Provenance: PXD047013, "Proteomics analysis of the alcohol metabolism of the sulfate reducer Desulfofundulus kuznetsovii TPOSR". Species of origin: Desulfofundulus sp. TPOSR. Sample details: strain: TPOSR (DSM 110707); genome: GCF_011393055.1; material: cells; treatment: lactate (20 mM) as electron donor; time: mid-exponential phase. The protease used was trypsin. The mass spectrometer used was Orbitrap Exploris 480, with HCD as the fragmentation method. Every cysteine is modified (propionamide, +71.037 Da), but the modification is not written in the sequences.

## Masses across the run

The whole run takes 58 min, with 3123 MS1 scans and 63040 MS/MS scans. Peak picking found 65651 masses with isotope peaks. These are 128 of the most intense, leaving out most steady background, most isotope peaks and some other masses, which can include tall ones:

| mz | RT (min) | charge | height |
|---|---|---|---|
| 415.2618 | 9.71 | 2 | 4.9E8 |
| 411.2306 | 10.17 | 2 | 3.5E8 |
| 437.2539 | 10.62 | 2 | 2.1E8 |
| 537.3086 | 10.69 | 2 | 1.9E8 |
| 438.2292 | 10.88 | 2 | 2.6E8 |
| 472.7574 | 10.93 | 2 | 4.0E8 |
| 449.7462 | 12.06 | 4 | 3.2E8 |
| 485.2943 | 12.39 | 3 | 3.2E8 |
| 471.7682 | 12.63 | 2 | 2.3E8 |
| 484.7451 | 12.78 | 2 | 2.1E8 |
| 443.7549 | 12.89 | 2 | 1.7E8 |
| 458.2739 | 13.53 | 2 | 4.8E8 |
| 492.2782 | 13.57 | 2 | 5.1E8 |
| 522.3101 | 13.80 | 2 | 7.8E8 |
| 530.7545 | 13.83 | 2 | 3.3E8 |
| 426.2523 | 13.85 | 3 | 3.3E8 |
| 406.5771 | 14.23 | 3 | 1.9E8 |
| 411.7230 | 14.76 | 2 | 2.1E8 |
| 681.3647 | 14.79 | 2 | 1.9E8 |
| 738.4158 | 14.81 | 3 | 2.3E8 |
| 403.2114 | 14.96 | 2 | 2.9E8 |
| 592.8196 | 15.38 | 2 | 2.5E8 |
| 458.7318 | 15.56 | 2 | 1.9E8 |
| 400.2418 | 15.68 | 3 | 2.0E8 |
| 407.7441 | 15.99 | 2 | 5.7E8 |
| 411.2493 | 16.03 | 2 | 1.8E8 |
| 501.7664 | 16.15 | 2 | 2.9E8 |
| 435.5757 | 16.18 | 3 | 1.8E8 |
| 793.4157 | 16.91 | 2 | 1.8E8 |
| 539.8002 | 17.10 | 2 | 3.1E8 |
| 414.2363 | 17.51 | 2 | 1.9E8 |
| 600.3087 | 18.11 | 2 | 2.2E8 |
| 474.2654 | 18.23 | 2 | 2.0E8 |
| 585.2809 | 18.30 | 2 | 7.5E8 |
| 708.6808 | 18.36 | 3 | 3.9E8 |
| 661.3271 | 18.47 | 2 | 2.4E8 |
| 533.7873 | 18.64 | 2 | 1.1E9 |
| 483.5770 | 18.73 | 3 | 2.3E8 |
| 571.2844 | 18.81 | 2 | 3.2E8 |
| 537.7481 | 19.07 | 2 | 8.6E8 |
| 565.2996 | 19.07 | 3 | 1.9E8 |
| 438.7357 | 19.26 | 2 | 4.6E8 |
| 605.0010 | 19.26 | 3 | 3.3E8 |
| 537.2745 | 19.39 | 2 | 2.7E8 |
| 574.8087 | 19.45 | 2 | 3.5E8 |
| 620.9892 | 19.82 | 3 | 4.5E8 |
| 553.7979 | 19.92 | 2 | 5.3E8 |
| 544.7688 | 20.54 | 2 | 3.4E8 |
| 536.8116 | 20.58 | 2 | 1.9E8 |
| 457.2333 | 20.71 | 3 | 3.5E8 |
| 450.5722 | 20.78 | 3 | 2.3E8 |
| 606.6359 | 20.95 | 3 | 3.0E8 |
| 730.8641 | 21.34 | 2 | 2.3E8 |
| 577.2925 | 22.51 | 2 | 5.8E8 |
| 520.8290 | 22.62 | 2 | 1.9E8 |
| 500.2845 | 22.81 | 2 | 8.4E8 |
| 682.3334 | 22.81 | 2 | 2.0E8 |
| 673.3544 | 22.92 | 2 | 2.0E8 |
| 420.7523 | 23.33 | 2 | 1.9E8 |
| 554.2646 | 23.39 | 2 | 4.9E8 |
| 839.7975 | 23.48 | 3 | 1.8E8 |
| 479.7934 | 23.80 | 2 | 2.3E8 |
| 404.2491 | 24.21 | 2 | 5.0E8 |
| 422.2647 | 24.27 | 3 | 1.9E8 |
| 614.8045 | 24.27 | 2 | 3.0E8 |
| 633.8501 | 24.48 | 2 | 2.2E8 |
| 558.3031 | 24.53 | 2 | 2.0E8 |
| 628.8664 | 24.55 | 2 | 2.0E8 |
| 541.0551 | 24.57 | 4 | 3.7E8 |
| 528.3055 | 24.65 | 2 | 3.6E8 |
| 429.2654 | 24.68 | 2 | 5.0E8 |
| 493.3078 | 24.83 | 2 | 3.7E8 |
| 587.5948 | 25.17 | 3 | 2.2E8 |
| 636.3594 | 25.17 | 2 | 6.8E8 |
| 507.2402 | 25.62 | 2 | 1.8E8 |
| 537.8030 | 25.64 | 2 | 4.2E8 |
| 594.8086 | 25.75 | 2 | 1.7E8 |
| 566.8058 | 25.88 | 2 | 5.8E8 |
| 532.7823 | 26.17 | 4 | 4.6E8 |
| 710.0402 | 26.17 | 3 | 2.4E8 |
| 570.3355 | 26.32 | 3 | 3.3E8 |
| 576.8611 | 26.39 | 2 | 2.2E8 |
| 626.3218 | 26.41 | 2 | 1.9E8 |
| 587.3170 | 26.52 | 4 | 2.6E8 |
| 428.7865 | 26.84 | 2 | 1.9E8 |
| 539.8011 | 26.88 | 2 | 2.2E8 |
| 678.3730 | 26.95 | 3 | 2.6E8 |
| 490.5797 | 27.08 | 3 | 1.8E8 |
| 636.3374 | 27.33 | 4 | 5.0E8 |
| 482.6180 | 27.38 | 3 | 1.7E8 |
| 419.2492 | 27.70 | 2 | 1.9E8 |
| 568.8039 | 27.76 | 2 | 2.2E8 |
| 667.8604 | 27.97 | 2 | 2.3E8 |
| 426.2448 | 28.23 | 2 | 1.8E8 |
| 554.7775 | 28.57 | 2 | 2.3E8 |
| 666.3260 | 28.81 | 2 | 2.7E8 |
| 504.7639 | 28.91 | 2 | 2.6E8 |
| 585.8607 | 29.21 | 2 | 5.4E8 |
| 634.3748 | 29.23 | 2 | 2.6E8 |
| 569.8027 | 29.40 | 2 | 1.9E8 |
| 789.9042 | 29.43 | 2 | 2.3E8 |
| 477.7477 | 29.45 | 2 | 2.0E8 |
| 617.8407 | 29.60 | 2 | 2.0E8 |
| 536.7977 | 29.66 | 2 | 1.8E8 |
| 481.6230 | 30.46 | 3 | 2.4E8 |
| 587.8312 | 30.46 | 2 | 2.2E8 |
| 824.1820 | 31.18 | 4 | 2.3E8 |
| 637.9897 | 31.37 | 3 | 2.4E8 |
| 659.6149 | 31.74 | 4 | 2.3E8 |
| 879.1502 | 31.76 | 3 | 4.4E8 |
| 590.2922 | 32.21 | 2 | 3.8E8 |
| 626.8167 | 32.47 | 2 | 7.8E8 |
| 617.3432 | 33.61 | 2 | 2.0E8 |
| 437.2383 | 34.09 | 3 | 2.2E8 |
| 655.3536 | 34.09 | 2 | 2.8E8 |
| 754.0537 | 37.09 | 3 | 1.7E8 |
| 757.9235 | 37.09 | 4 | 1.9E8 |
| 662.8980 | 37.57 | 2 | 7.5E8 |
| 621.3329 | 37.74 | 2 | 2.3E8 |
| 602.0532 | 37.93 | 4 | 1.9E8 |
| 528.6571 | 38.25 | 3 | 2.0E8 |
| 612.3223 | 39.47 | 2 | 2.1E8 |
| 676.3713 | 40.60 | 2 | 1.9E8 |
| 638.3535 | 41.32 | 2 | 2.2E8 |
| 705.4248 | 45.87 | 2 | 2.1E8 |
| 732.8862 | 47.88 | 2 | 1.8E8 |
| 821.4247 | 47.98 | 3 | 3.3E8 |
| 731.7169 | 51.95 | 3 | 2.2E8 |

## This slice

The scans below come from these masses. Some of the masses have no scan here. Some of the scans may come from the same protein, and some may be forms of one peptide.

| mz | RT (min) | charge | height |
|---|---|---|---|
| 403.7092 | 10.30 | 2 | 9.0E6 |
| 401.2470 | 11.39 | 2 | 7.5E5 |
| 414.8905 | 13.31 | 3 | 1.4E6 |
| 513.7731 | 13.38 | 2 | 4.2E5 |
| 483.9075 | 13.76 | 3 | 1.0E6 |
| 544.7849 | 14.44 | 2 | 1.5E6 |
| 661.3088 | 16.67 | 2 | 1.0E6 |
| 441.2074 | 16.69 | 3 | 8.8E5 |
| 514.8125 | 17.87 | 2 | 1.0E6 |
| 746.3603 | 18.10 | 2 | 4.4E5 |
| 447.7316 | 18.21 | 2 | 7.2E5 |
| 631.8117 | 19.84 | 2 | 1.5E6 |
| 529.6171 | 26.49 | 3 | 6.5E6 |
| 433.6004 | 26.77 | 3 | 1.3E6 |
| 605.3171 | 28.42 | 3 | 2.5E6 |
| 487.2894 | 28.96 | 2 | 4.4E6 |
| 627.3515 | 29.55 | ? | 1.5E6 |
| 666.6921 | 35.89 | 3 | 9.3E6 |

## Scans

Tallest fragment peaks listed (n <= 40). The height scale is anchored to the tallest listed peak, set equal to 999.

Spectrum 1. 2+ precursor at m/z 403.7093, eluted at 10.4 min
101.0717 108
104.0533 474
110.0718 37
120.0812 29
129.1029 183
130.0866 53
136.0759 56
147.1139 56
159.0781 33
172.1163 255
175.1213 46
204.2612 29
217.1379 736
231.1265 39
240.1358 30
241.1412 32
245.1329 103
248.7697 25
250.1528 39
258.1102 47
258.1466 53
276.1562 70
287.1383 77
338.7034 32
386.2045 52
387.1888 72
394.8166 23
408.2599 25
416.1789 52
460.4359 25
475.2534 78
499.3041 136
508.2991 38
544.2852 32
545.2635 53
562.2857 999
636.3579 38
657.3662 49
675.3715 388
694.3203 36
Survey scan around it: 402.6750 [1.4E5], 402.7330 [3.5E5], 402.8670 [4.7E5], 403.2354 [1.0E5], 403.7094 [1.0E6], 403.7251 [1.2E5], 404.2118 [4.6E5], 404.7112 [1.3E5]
Matched peaks:
147.1139 → y1 +K
276.1562 → y2 +E
475.2534 → y4 +AQ
562.2857 → y5 +S
675.3715 → y6 +L
245.1329 → b2 +ML
129.1029 → y1-18
130.0866 → y1-17
258.1466 → y2-18
386.2045 → y3-18
387.1888 → y3-17
545.2635 → y5-17
657.3662 → y6-18
217.1379 → a2
159.0781 → internal-SA
258.1102 → internal-QE
287.1383 → internal-SAQ
416.1789 → internal-SAQE
101.0717 → immonium Q
104.0533 → immonium M
Putative peptide: MLSAQEK
Probability: 0.98
From: Acetylglutamate kinase (argB, A0A1M6J1V5, Desulfofundulus thermosubterraneus)

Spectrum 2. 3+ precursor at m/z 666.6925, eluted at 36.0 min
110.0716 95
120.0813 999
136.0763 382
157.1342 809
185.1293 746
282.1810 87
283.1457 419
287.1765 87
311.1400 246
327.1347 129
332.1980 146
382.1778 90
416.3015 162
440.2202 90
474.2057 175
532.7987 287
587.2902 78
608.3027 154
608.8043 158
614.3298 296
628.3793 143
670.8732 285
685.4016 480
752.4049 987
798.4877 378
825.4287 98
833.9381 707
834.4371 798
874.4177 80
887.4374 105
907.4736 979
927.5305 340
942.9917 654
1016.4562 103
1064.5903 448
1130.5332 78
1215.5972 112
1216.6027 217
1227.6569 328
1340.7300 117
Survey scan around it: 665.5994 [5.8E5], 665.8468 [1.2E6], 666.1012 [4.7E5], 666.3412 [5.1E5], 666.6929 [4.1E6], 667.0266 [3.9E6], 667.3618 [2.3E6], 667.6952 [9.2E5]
Matched peaks:
416.3015 → y3 +RIK
628.3793 → y5 +PD
685.4016 → y6 +G
798.4877 → y7 +L
927.5305 → y8 +E
1064.5903 → y9 +H
532.7987 → y9^2
1227.6569 → y10 +Y
614.3298 → y10^2
1340.7300 → y11 +L
670.8732 → y11^2
752.4049 → y12^2 +Y
833.9381 → y13^2 +Y
907.4736 → y14^2 +F
942.9917 → y15^2 +A
185.1293 → b2 +LA
332.1980 → b3 +F
825.4287 → y13-17^2
157.1342 → a2
283.1457 → internal-FY-28
311.1400 → internal-FY
327.1347 → internal-YY
382.1778 → internal-AFY
440.2202 → internal-YYL
474.2057 → internal-FYY
587.2902 → internal-FYYL
110.0716 → immonium H
120.0813 → immonium F
136.0763 → immonium Y
834.4371 → y13^2+i
Putative peptide: LAFYYLYHELGPDRIK
Probability: 0.99
From: Heterodisulfide reductase (GFC01_12475, A0A6N7ISK2, Desulfofundulus thermobenzoicus)

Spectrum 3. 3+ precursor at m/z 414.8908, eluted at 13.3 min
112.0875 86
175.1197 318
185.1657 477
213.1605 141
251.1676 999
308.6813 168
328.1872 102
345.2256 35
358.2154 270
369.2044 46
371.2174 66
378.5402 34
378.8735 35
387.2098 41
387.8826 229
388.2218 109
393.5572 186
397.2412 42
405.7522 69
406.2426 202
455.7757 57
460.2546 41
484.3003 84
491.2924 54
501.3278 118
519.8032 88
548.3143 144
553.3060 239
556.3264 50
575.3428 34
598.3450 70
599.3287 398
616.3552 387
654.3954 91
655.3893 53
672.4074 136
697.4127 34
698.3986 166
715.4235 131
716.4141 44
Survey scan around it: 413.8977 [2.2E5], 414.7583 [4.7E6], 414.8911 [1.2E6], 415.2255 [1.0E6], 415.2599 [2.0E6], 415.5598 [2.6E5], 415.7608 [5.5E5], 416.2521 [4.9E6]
Matched peaks: nothing assigned
Putative peptide: none found

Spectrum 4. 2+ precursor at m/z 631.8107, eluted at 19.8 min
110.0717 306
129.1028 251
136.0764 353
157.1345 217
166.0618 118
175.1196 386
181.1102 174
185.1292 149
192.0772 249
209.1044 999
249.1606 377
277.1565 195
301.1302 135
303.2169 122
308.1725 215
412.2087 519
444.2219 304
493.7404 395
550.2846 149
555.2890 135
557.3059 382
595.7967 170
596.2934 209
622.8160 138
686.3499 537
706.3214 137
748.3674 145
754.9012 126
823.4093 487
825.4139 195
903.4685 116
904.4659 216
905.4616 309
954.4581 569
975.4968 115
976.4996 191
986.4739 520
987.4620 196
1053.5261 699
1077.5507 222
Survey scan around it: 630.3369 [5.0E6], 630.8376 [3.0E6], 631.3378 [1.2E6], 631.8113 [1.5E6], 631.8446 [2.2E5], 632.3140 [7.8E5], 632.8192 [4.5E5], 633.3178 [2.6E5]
Matched peaks:
175.1196 → y1 +R
444.2219 → y4 +GPD
557.3059 → y5 +L
686.3499 → y6 +E
823.4093 → y7 +H
412.2087 → y7^2
986.4739 → y8 +Y
493.7404 → y8^2
550.2846 → y9^2 +L
277.1565 → b2 +YL
706.3214 → b5 +YHE
249.1606 → a2
301.1302 → internal-YH
110.0717 → immonium H
136.0764 → immonium Y
Putative peptide: YLYHELGPDR
Probability: 0.90
From: Heterodisulfide reductase (GFC01_12475, A0A6N7ISK2, Desulfofundulus thermobenzoicus)

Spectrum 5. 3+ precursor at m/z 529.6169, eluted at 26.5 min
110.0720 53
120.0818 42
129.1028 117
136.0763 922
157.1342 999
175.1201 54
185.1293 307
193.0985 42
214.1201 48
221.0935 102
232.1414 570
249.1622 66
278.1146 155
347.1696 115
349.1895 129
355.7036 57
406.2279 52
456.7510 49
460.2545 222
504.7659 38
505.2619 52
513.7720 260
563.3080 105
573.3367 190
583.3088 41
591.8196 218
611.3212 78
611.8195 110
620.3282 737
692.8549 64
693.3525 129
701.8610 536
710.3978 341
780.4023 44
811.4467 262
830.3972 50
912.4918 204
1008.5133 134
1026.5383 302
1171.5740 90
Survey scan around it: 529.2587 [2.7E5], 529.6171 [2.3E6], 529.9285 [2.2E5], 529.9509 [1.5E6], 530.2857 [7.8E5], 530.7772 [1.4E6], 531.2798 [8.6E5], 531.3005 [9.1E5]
Matched peaks:
175.1201 → y1 +R
232.1414 → y2 +G
347.1696 → y3 +D
460.2545 → y4 +L
573.3367 → y5 +I
710.3978 → y6 +H
355.7036 → y6^2
811.4467 → y7 +T
406.2279 → y7^2
912.4918 → y8 +T
456.7510 → y8^2
1026.5383 → y9 +N
513.7720 → y9^2
563.3080 → y10^2 +V
591.8196 → y11^2 +G
620.3282 → y12^2 +G
701.8610 → y13^2 +Y
185.1293 → b2 +AL
504.7659 → y9-18^2
505.2619 → y9-17^2
583.3088 → y11-17^2
611.3212 → y12-18^2
611.8195 → y12-17^2
692.8549 → y13-18^2
693.3525 → y13-17^2
157.1342 → a2
193.0985 → internal-YG-28
214.1201 → internal-VN
221.0935 → internal-YG
278.1146 → internal-YGG
110.0720 → immonium H
136.0763 → immonium Y
Putative peptide: ALYGGVNTTHILDGR
Probability: 0.99
From: Acetylglutamate kinase (argB, A0A1M6J1V5, Desulfofundulus thermosubterraneus)

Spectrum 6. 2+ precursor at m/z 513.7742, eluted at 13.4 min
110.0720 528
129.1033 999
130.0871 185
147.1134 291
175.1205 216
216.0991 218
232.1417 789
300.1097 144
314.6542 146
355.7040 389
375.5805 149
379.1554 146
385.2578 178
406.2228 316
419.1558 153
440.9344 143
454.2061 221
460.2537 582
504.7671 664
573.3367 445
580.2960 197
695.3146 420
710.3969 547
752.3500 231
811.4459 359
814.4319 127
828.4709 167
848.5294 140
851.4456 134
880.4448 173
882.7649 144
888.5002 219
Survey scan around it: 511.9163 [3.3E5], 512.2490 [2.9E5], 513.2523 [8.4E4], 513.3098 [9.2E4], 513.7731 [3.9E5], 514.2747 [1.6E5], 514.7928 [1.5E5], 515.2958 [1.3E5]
Relative to scan 5, this peptide measures about 560.30 Da lighter. The peaks in common include scan 5's y1, y2, y4, y5, y6, y6^2, y7 and y7^2.
Matched peaks:
175.1205 → y1 +R
232.1417 → y2 +G
460.2537 → y4 +LD
573.3367 → y5 +I
710.3969 → y6 +H
355.7040 → y6^2
811.4459 → y7 +T
406.2228 → y7^2
216.0991 → b2 +NT
454.2061 → b4 +TH
504.7671 → prec-18^2
110.0720 → immonium H
Putative peptide: NTTHILDGR
Probability: 0.99
From: Acetylglutamate kinase (argB, A0A1M6J1V5, Desulfofundulus thermosubterraneus)

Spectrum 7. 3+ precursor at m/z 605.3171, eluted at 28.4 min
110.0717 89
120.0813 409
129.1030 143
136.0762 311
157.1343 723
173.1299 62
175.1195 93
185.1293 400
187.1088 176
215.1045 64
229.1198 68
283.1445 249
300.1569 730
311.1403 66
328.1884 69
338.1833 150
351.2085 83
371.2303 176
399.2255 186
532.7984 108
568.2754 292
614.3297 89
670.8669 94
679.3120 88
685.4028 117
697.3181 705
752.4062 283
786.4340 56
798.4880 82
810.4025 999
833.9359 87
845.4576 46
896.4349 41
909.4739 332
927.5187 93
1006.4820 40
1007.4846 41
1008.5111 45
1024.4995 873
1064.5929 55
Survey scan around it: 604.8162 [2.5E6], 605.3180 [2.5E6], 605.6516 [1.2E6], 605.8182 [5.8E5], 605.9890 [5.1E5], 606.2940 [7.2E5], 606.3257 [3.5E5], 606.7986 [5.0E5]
Compared with scan 2, the neutral mass is about 184.13 Da lighter. The peaks in common include that scan's y6, y7, y9, y9^2, y10^2, y11^2, y12^2 and y13^2.
Matched peaks:
685.4028 → y6
798.4880 → y7 +L
1064.5929 → y9 +HE
532.7984 → y9^2
614.3297 → y10^2 +Y
670.8669 → y11^2 +L
752.4062 → y12^2 +Y
833.9359 → y13^2 +Y
311.1403 → b2 +FY
129.1030 → y1-18
283.1445 → a2
300.1569 → internal-ELG
110.0717 → immonium H
120.0813 → immonium F
136.0762 → immonium Y
Putative peptide: FYYLYHELGPDRIK
Probability: 0.99
From: Heterodisulfide reductase (GFC01_12475, A0A6N7ISK2, Desulfofundulus thermobenzoicus)

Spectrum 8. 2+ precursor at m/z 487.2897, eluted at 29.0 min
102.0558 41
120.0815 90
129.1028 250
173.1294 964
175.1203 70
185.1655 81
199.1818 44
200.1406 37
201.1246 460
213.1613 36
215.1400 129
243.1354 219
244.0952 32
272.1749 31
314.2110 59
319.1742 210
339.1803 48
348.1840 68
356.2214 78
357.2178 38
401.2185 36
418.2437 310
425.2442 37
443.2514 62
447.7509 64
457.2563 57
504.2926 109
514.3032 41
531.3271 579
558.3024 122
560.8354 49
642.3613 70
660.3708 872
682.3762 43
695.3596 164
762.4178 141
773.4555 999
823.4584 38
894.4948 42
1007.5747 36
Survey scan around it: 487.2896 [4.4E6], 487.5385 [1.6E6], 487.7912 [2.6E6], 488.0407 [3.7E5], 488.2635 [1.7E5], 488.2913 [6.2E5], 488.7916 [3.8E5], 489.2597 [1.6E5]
Matched peaks:
175.1203 → y1 +R
319.1742 → y3 +GS
418.2437 → y4 +V
531.3271 → y5 +L
660.3708 → y6 +E
773.4555 → y7 +I
201.1246 → b2 +SI
314.2110 → b3 +I
443.2514 → b4 +E
401.2185 → y4-17
514.3032 → y5-17
642.3613 → y6-18
425.2442 → b4-18
173.1294 → a2
185.1655 → internal-LV-28
213.1613 → internal-LV
215.1400 → internal-IE-28
243.1354 → internal-IE
356.2214 → internal-IIE
357.2178 → internal-LVGS
102.0558 → immonium E
Putative peptide: SIIELVGSR
Probability: 0.99
From: Peptidyl-tRNA hydrolase (pth, A0A1M6CUZ0, Desulfofundulus thermosubterraneus)

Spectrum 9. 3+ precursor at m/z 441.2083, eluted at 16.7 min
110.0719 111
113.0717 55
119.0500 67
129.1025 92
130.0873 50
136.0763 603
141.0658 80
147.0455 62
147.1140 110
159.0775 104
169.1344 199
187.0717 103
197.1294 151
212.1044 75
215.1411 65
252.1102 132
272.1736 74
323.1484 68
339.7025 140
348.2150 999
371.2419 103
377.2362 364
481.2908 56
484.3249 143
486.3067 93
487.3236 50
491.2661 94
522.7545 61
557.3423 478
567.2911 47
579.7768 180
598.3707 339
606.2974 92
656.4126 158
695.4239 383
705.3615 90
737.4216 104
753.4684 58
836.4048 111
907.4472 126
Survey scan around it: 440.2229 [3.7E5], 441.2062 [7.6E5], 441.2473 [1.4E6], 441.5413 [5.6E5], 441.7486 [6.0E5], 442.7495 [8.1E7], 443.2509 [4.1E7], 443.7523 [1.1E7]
Matched peaks:
147.1140 → y1 +K
491.2661 → y4 +CGL
606.2974 → y5 +D
705.3615 → y6 +V
836.4048 → y7 +M
907.4472 → y8 +A
522.7545 → y9^2 +H
579.7768 → y11^2 +GG
129.1025 → y1-18
130.0873 → y1-17
252.1102 → internal-GGH
323.1484 → internal-GGHA
110.0719 → immonium H
136.0763 → immonium Y
Putative peptide: YGGHAMVDCGLK
Probability: 0.99
From: Acetylglutamate kinase (argB, A0A1M6J1V5, Desulfofundulus thermosubterraneus)

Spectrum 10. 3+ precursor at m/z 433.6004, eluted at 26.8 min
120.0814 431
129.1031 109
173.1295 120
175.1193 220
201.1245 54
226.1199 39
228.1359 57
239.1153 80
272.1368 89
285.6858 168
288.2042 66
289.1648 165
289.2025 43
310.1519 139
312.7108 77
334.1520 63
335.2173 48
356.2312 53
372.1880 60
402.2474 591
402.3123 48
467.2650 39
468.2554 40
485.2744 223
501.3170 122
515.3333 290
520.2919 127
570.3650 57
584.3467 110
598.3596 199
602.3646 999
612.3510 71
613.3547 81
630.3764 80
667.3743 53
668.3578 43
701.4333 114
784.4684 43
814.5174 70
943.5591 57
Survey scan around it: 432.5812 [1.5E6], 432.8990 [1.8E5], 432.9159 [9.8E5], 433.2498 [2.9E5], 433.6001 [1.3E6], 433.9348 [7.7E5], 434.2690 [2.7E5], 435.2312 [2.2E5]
Matched peaks:
175.1193 → y1 +R
289.1648 → y2 +N
402.2474 → y3 +I
515.3333 → y4 +L
602.3646 → y5 +S
701.4333 → y6 +V
814.5174 → y7 +I
943.5591 → y8 +E
228.1359 → b2 +LN
356.2312 → b3 +K
485.2744 → b4 +E
598.3596 → b5 +I
784.4684 → b7 +VS
272.1368 → y2-17
584.3467 → y5-18
467.2650 → b4-18
570.3650 → a5
173.1295 → internal-SL-28
201.1245 → internal-SL
372.1880 → internal-NKE
Putative peptide: LNKEIVSLINR
Probability: 0.99
From: Acetylglutamate kinase (argB, A0A1M6J1V5, Desulfofundulus thermosubterraneus)

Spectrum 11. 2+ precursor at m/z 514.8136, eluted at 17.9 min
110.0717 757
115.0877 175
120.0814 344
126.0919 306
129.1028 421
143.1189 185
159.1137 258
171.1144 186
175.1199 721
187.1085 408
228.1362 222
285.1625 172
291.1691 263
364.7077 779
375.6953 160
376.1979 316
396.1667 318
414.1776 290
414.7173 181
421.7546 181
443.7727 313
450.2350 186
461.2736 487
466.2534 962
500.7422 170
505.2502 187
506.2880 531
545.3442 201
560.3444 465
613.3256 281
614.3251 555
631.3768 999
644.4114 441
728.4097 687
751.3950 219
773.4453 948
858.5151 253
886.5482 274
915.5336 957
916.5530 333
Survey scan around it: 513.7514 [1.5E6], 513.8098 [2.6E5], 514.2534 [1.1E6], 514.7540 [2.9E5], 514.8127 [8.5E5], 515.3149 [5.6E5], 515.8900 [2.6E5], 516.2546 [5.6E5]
Matched peaks:
291.1691 → y3 +SGK
461.2736 → y5 +GL
560.3444 → y6 +V
631.3768 → y7 +A
858.5151 → y9 +GK[+42.0106]
915.5336 → y10 +G
171.1144 → b2 +IG
228.1362 → b3 +G
129.1028 → y1-18
187.1085 → y2-17
143.1189 → a2
126.0919 → immonium K(ac)-17
Putative peptide: IGGK[+42.0106]AVGLSGK
Probability: 0.95
From: Acetylglutamate kinase (argB, A0A1M6J1V5, Desulfofundulus thermosubterraneus)

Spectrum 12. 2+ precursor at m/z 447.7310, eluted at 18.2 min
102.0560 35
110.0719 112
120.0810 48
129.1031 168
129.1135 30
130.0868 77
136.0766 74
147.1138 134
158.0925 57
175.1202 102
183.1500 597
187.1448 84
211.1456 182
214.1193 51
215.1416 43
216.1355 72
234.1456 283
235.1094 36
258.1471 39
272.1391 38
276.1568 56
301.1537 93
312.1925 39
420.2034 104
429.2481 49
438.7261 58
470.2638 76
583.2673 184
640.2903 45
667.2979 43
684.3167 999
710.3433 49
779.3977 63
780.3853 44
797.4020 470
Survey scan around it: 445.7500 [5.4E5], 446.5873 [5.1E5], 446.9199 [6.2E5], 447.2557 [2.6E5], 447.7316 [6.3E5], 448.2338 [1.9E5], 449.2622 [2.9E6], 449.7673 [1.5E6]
Matched peaks:
175.1202 → y1 +R
420.2034 → y3 +MN
583.2673 → y4 +Y
684.3167 → y5 +T
797.4020 → y6 +L
211.1456 → b2 +PL
312.1925 → b3 +T
158.0925 → y1-17
272.1391 → y2-17
667.2979 → y5-17
779.3977 → y6-18
780.3853 → y6-17
183.1500 → a2
438.7261 → prec-18^2
187.1448 → internal-LT-28
215.1416 → internal-LT
129.1135 → immonium R
136.0766 → immonium Y
Putative peptide: PLTYMNR
Probability: 0.99
From: Peptidyl-tRNA hydrolase (pth, A0A1M6CUZ0, Desulfofundulus thermosubterraneus)

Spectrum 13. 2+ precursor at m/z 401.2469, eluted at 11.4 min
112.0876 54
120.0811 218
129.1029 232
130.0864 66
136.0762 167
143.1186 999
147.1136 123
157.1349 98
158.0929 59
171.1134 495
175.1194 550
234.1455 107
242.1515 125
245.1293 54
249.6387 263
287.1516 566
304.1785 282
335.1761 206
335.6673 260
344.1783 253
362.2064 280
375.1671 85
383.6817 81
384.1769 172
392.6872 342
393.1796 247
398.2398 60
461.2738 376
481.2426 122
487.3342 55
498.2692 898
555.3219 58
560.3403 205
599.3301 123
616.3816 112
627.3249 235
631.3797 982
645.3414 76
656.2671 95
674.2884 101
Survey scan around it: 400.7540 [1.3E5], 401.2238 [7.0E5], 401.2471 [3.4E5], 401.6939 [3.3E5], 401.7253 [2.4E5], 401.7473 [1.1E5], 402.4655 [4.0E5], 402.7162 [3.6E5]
Matched peaks: nothing assigned
Putative peptide: none found

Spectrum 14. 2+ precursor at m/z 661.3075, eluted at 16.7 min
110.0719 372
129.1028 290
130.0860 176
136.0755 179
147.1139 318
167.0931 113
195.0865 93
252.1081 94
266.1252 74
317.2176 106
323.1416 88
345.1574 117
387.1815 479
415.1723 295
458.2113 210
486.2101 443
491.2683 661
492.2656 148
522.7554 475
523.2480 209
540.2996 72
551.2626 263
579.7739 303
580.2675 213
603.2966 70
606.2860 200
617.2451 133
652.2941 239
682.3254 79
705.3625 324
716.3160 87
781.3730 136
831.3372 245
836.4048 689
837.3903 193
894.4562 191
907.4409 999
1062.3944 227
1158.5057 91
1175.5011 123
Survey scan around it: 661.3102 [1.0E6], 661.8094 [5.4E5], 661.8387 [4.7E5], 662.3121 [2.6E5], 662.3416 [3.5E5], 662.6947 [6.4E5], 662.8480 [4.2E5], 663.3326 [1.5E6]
Same neutral mass as scan 9, in a different charge state and at about the same time. Recurring here: that scan's y1, y4, y5, y6, y7, y8, y9^2 and y11^2.
Matched peaks:
147.1139 → y1 +K
317.2176 → y3 +GL
491.2683 → y4 +C
606.2860 → y5 +D
705.3625 → y6 +V
836.4048 → y7 +M
907.4409 → y8 +A
522.7554 → y9^2 +H
551.2626 → y10^2 +G
579.7739 → y11^2 +G
415.1723 → b4
486.2101 → b5 +A
617.2451 → b6 +M
716.3160 → b7 +V
831.3372 → b8 +D
1062.3944 → b10 +CG
1175.5011 → b11 +L
129.1028 → y1-18
130.0860 → y1-17
458.2113 → a5
652.2941 → prec-18^2
167.0931 → internal-GH-28
195.0865 → internal-GH
252.1081 → internal-GGH
266.1252 → internal-GHA
345.1574 → internal-CGL
110.0719 → immonium H
136.0755 → immonium Y
Putative peptide: YGGHAMVDCGLK
Probability: 0.99
From: Acetylglutamate kinase (argB, A0A1M6J1V5, Desulfofundulus thermosubterraneus)

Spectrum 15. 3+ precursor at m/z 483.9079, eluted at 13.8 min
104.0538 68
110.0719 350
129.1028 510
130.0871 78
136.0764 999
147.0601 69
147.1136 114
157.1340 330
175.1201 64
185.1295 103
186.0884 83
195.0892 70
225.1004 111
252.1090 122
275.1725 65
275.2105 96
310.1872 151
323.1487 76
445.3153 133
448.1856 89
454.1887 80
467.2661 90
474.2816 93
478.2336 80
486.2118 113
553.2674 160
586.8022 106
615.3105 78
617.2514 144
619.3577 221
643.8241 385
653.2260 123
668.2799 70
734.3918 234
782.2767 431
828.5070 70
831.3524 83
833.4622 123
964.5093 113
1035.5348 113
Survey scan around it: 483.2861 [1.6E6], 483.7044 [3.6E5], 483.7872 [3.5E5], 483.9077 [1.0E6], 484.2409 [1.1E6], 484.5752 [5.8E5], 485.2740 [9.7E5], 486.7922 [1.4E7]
Relative to scan 9, the neutral mass is about 128.10 Da heavier. The peaks in common include scan 9's y1. Shifted by that mass: scan 9's y4 to 619.3577 (y5 here), y5 to 734.3918 (y6 here), y6 to 833.4622 (y7 here), y7 to 964.5093 (y8 here), y8 to 1035.5348 (y9 here).
Matched peaks:
147.1136 → y1 +K
275.2105 → y2 +K
445.3153 → y4 +GL
619.3577 → y5 +C
310.1872 → y5^2
734.3918 → y6 +D
833.4622 → y7 +V
964.5093 → y8 +M
1035.5348 → y9 +A
586.8022 → y10^2 +H
615.3105 → y11^2 +G
643.8241 → y12^2 +G
486.2118 → b5
617.2514 → b6 +M
831.3524 → b8 +VD
129.1028 → y1-18
130.0871 → y1-17
478.2336 → prec-17^3
195.0892 → internal-GH
252.1090 → internal-GGH
323.1487 → internal-GGHA
104.0538 → immonium M
110.0719 → immonium H
136.0764 → immonium Y
Putative peptide: YGGHAMVDCGLKK
Probability: 0.99
From: Acetylglutamate kinase (argB, A0A1M6J1V5, Desulfofundulus thermosubterraneus)

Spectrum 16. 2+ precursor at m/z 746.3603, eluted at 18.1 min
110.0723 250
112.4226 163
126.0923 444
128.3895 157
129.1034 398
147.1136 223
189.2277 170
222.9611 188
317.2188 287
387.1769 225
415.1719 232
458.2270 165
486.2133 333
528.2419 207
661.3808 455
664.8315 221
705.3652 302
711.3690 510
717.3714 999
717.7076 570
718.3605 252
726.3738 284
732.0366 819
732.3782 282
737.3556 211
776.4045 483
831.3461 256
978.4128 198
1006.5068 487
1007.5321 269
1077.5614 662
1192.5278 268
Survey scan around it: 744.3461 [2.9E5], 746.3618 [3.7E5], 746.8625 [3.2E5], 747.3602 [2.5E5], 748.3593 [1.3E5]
Compared with scan 15, this peptide measures about 42.00 Da heavier. The peaks in common include that scan's b5, b8 and y1. Moved by the same mass, divided by the ion's charge: that scan's y2 to 317.2188, y6 to 776.4045, y8 to 1006.5068, y9 to 1077.5614, y12^2 to 664.8315.
Matched peaks:
147.1136 → y1 +K
317.2188 → y2 +K[+42.0106]
661.3808 → y5 +CGL
776.4045 → y6 +D
1006.5068 → y8 +MV
1077.5614 → y9 +A
664.8315 → y12^2 +GGH
415.1719 → b4
486.2133 → b5 +A
831.3461 → b8 +MVD
129.1034 → y1-18
387.1769 → a4
737.3556 → prec-18^2
110.0723 → immonium H
126.0923 → immonium K(ac)-17
Putative peptide: YGGHAMVDCGLK[+42.0106]K
Probability: 0.99
From: Acetylglutamate kinase (argB, A0A1M6J1V5, Desulfofundulus thermosubterraneus)

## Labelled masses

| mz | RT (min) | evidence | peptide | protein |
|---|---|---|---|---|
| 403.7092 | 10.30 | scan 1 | MLSAQEK | argB |
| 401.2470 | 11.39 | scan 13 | unlabelled | - |
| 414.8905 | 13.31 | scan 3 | unlabelled | - |
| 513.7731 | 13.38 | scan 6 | NTTHILDGR | argB |
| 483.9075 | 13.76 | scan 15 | YGGHAMVDCGLKK | argB |
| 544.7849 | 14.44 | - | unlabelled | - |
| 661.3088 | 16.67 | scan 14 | YGGHAMVDCGLK | argB |
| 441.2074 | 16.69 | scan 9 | YGGHAMVDCGLK | argB |
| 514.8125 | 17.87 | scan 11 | IGGK[+42.0106]AVGLSGK | argB |
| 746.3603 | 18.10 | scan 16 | YGGHAMVDCGLK[+42.0106]K | argB |
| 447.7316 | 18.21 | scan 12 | PLTYMNR | pth |
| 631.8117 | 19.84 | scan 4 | YLYHELGPDR | Heterodisulfide reductase (A0A6N7ISK2) |
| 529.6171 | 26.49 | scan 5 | ALYGGVNTTHILDGR | argB |
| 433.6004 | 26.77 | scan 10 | LNKEIVSLINR | argB |
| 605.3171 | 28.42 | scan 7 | FYYLYHELGPDRIK | Heterodisulfide reductase (A0A6N7ISK2) |
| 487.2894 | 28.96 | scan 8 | SIIELVGSR | pth |
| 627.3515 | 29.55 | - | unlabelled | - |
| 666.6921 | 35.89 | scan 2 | LAFYYLYHELGPDRIK | Heterodisulfide reductase (A0A6N7ISK2) |

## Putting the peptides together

- Scans 1, 5, 6, 9, 10, 11, 14, 15 and 16: 7 peptides of Acetylglutamate kinase (argB, A0A1M6J1V5, Desulfofundulus thermosubterraneus). These scans cover residues 1-7, 30-42, 104-125 and 260-274 of its 295 residues.
- Scans 2, 4 and 7: 3 peptides of Heterodisulfide reductase (GFC01_12475, A0A6N7ISK2, Desulfofundulus thermobenzoicus). These scans cover residues 121-136 of its 296 residues.
- Scans 8 and 12: 2 peptides of Peptidyl-tRNA hydrolase (pth, A0A1M6CUZ0, Desulfofundulus thermosubterraneus). These scans cover residues 73-79 and 128-136 of its 202 residues.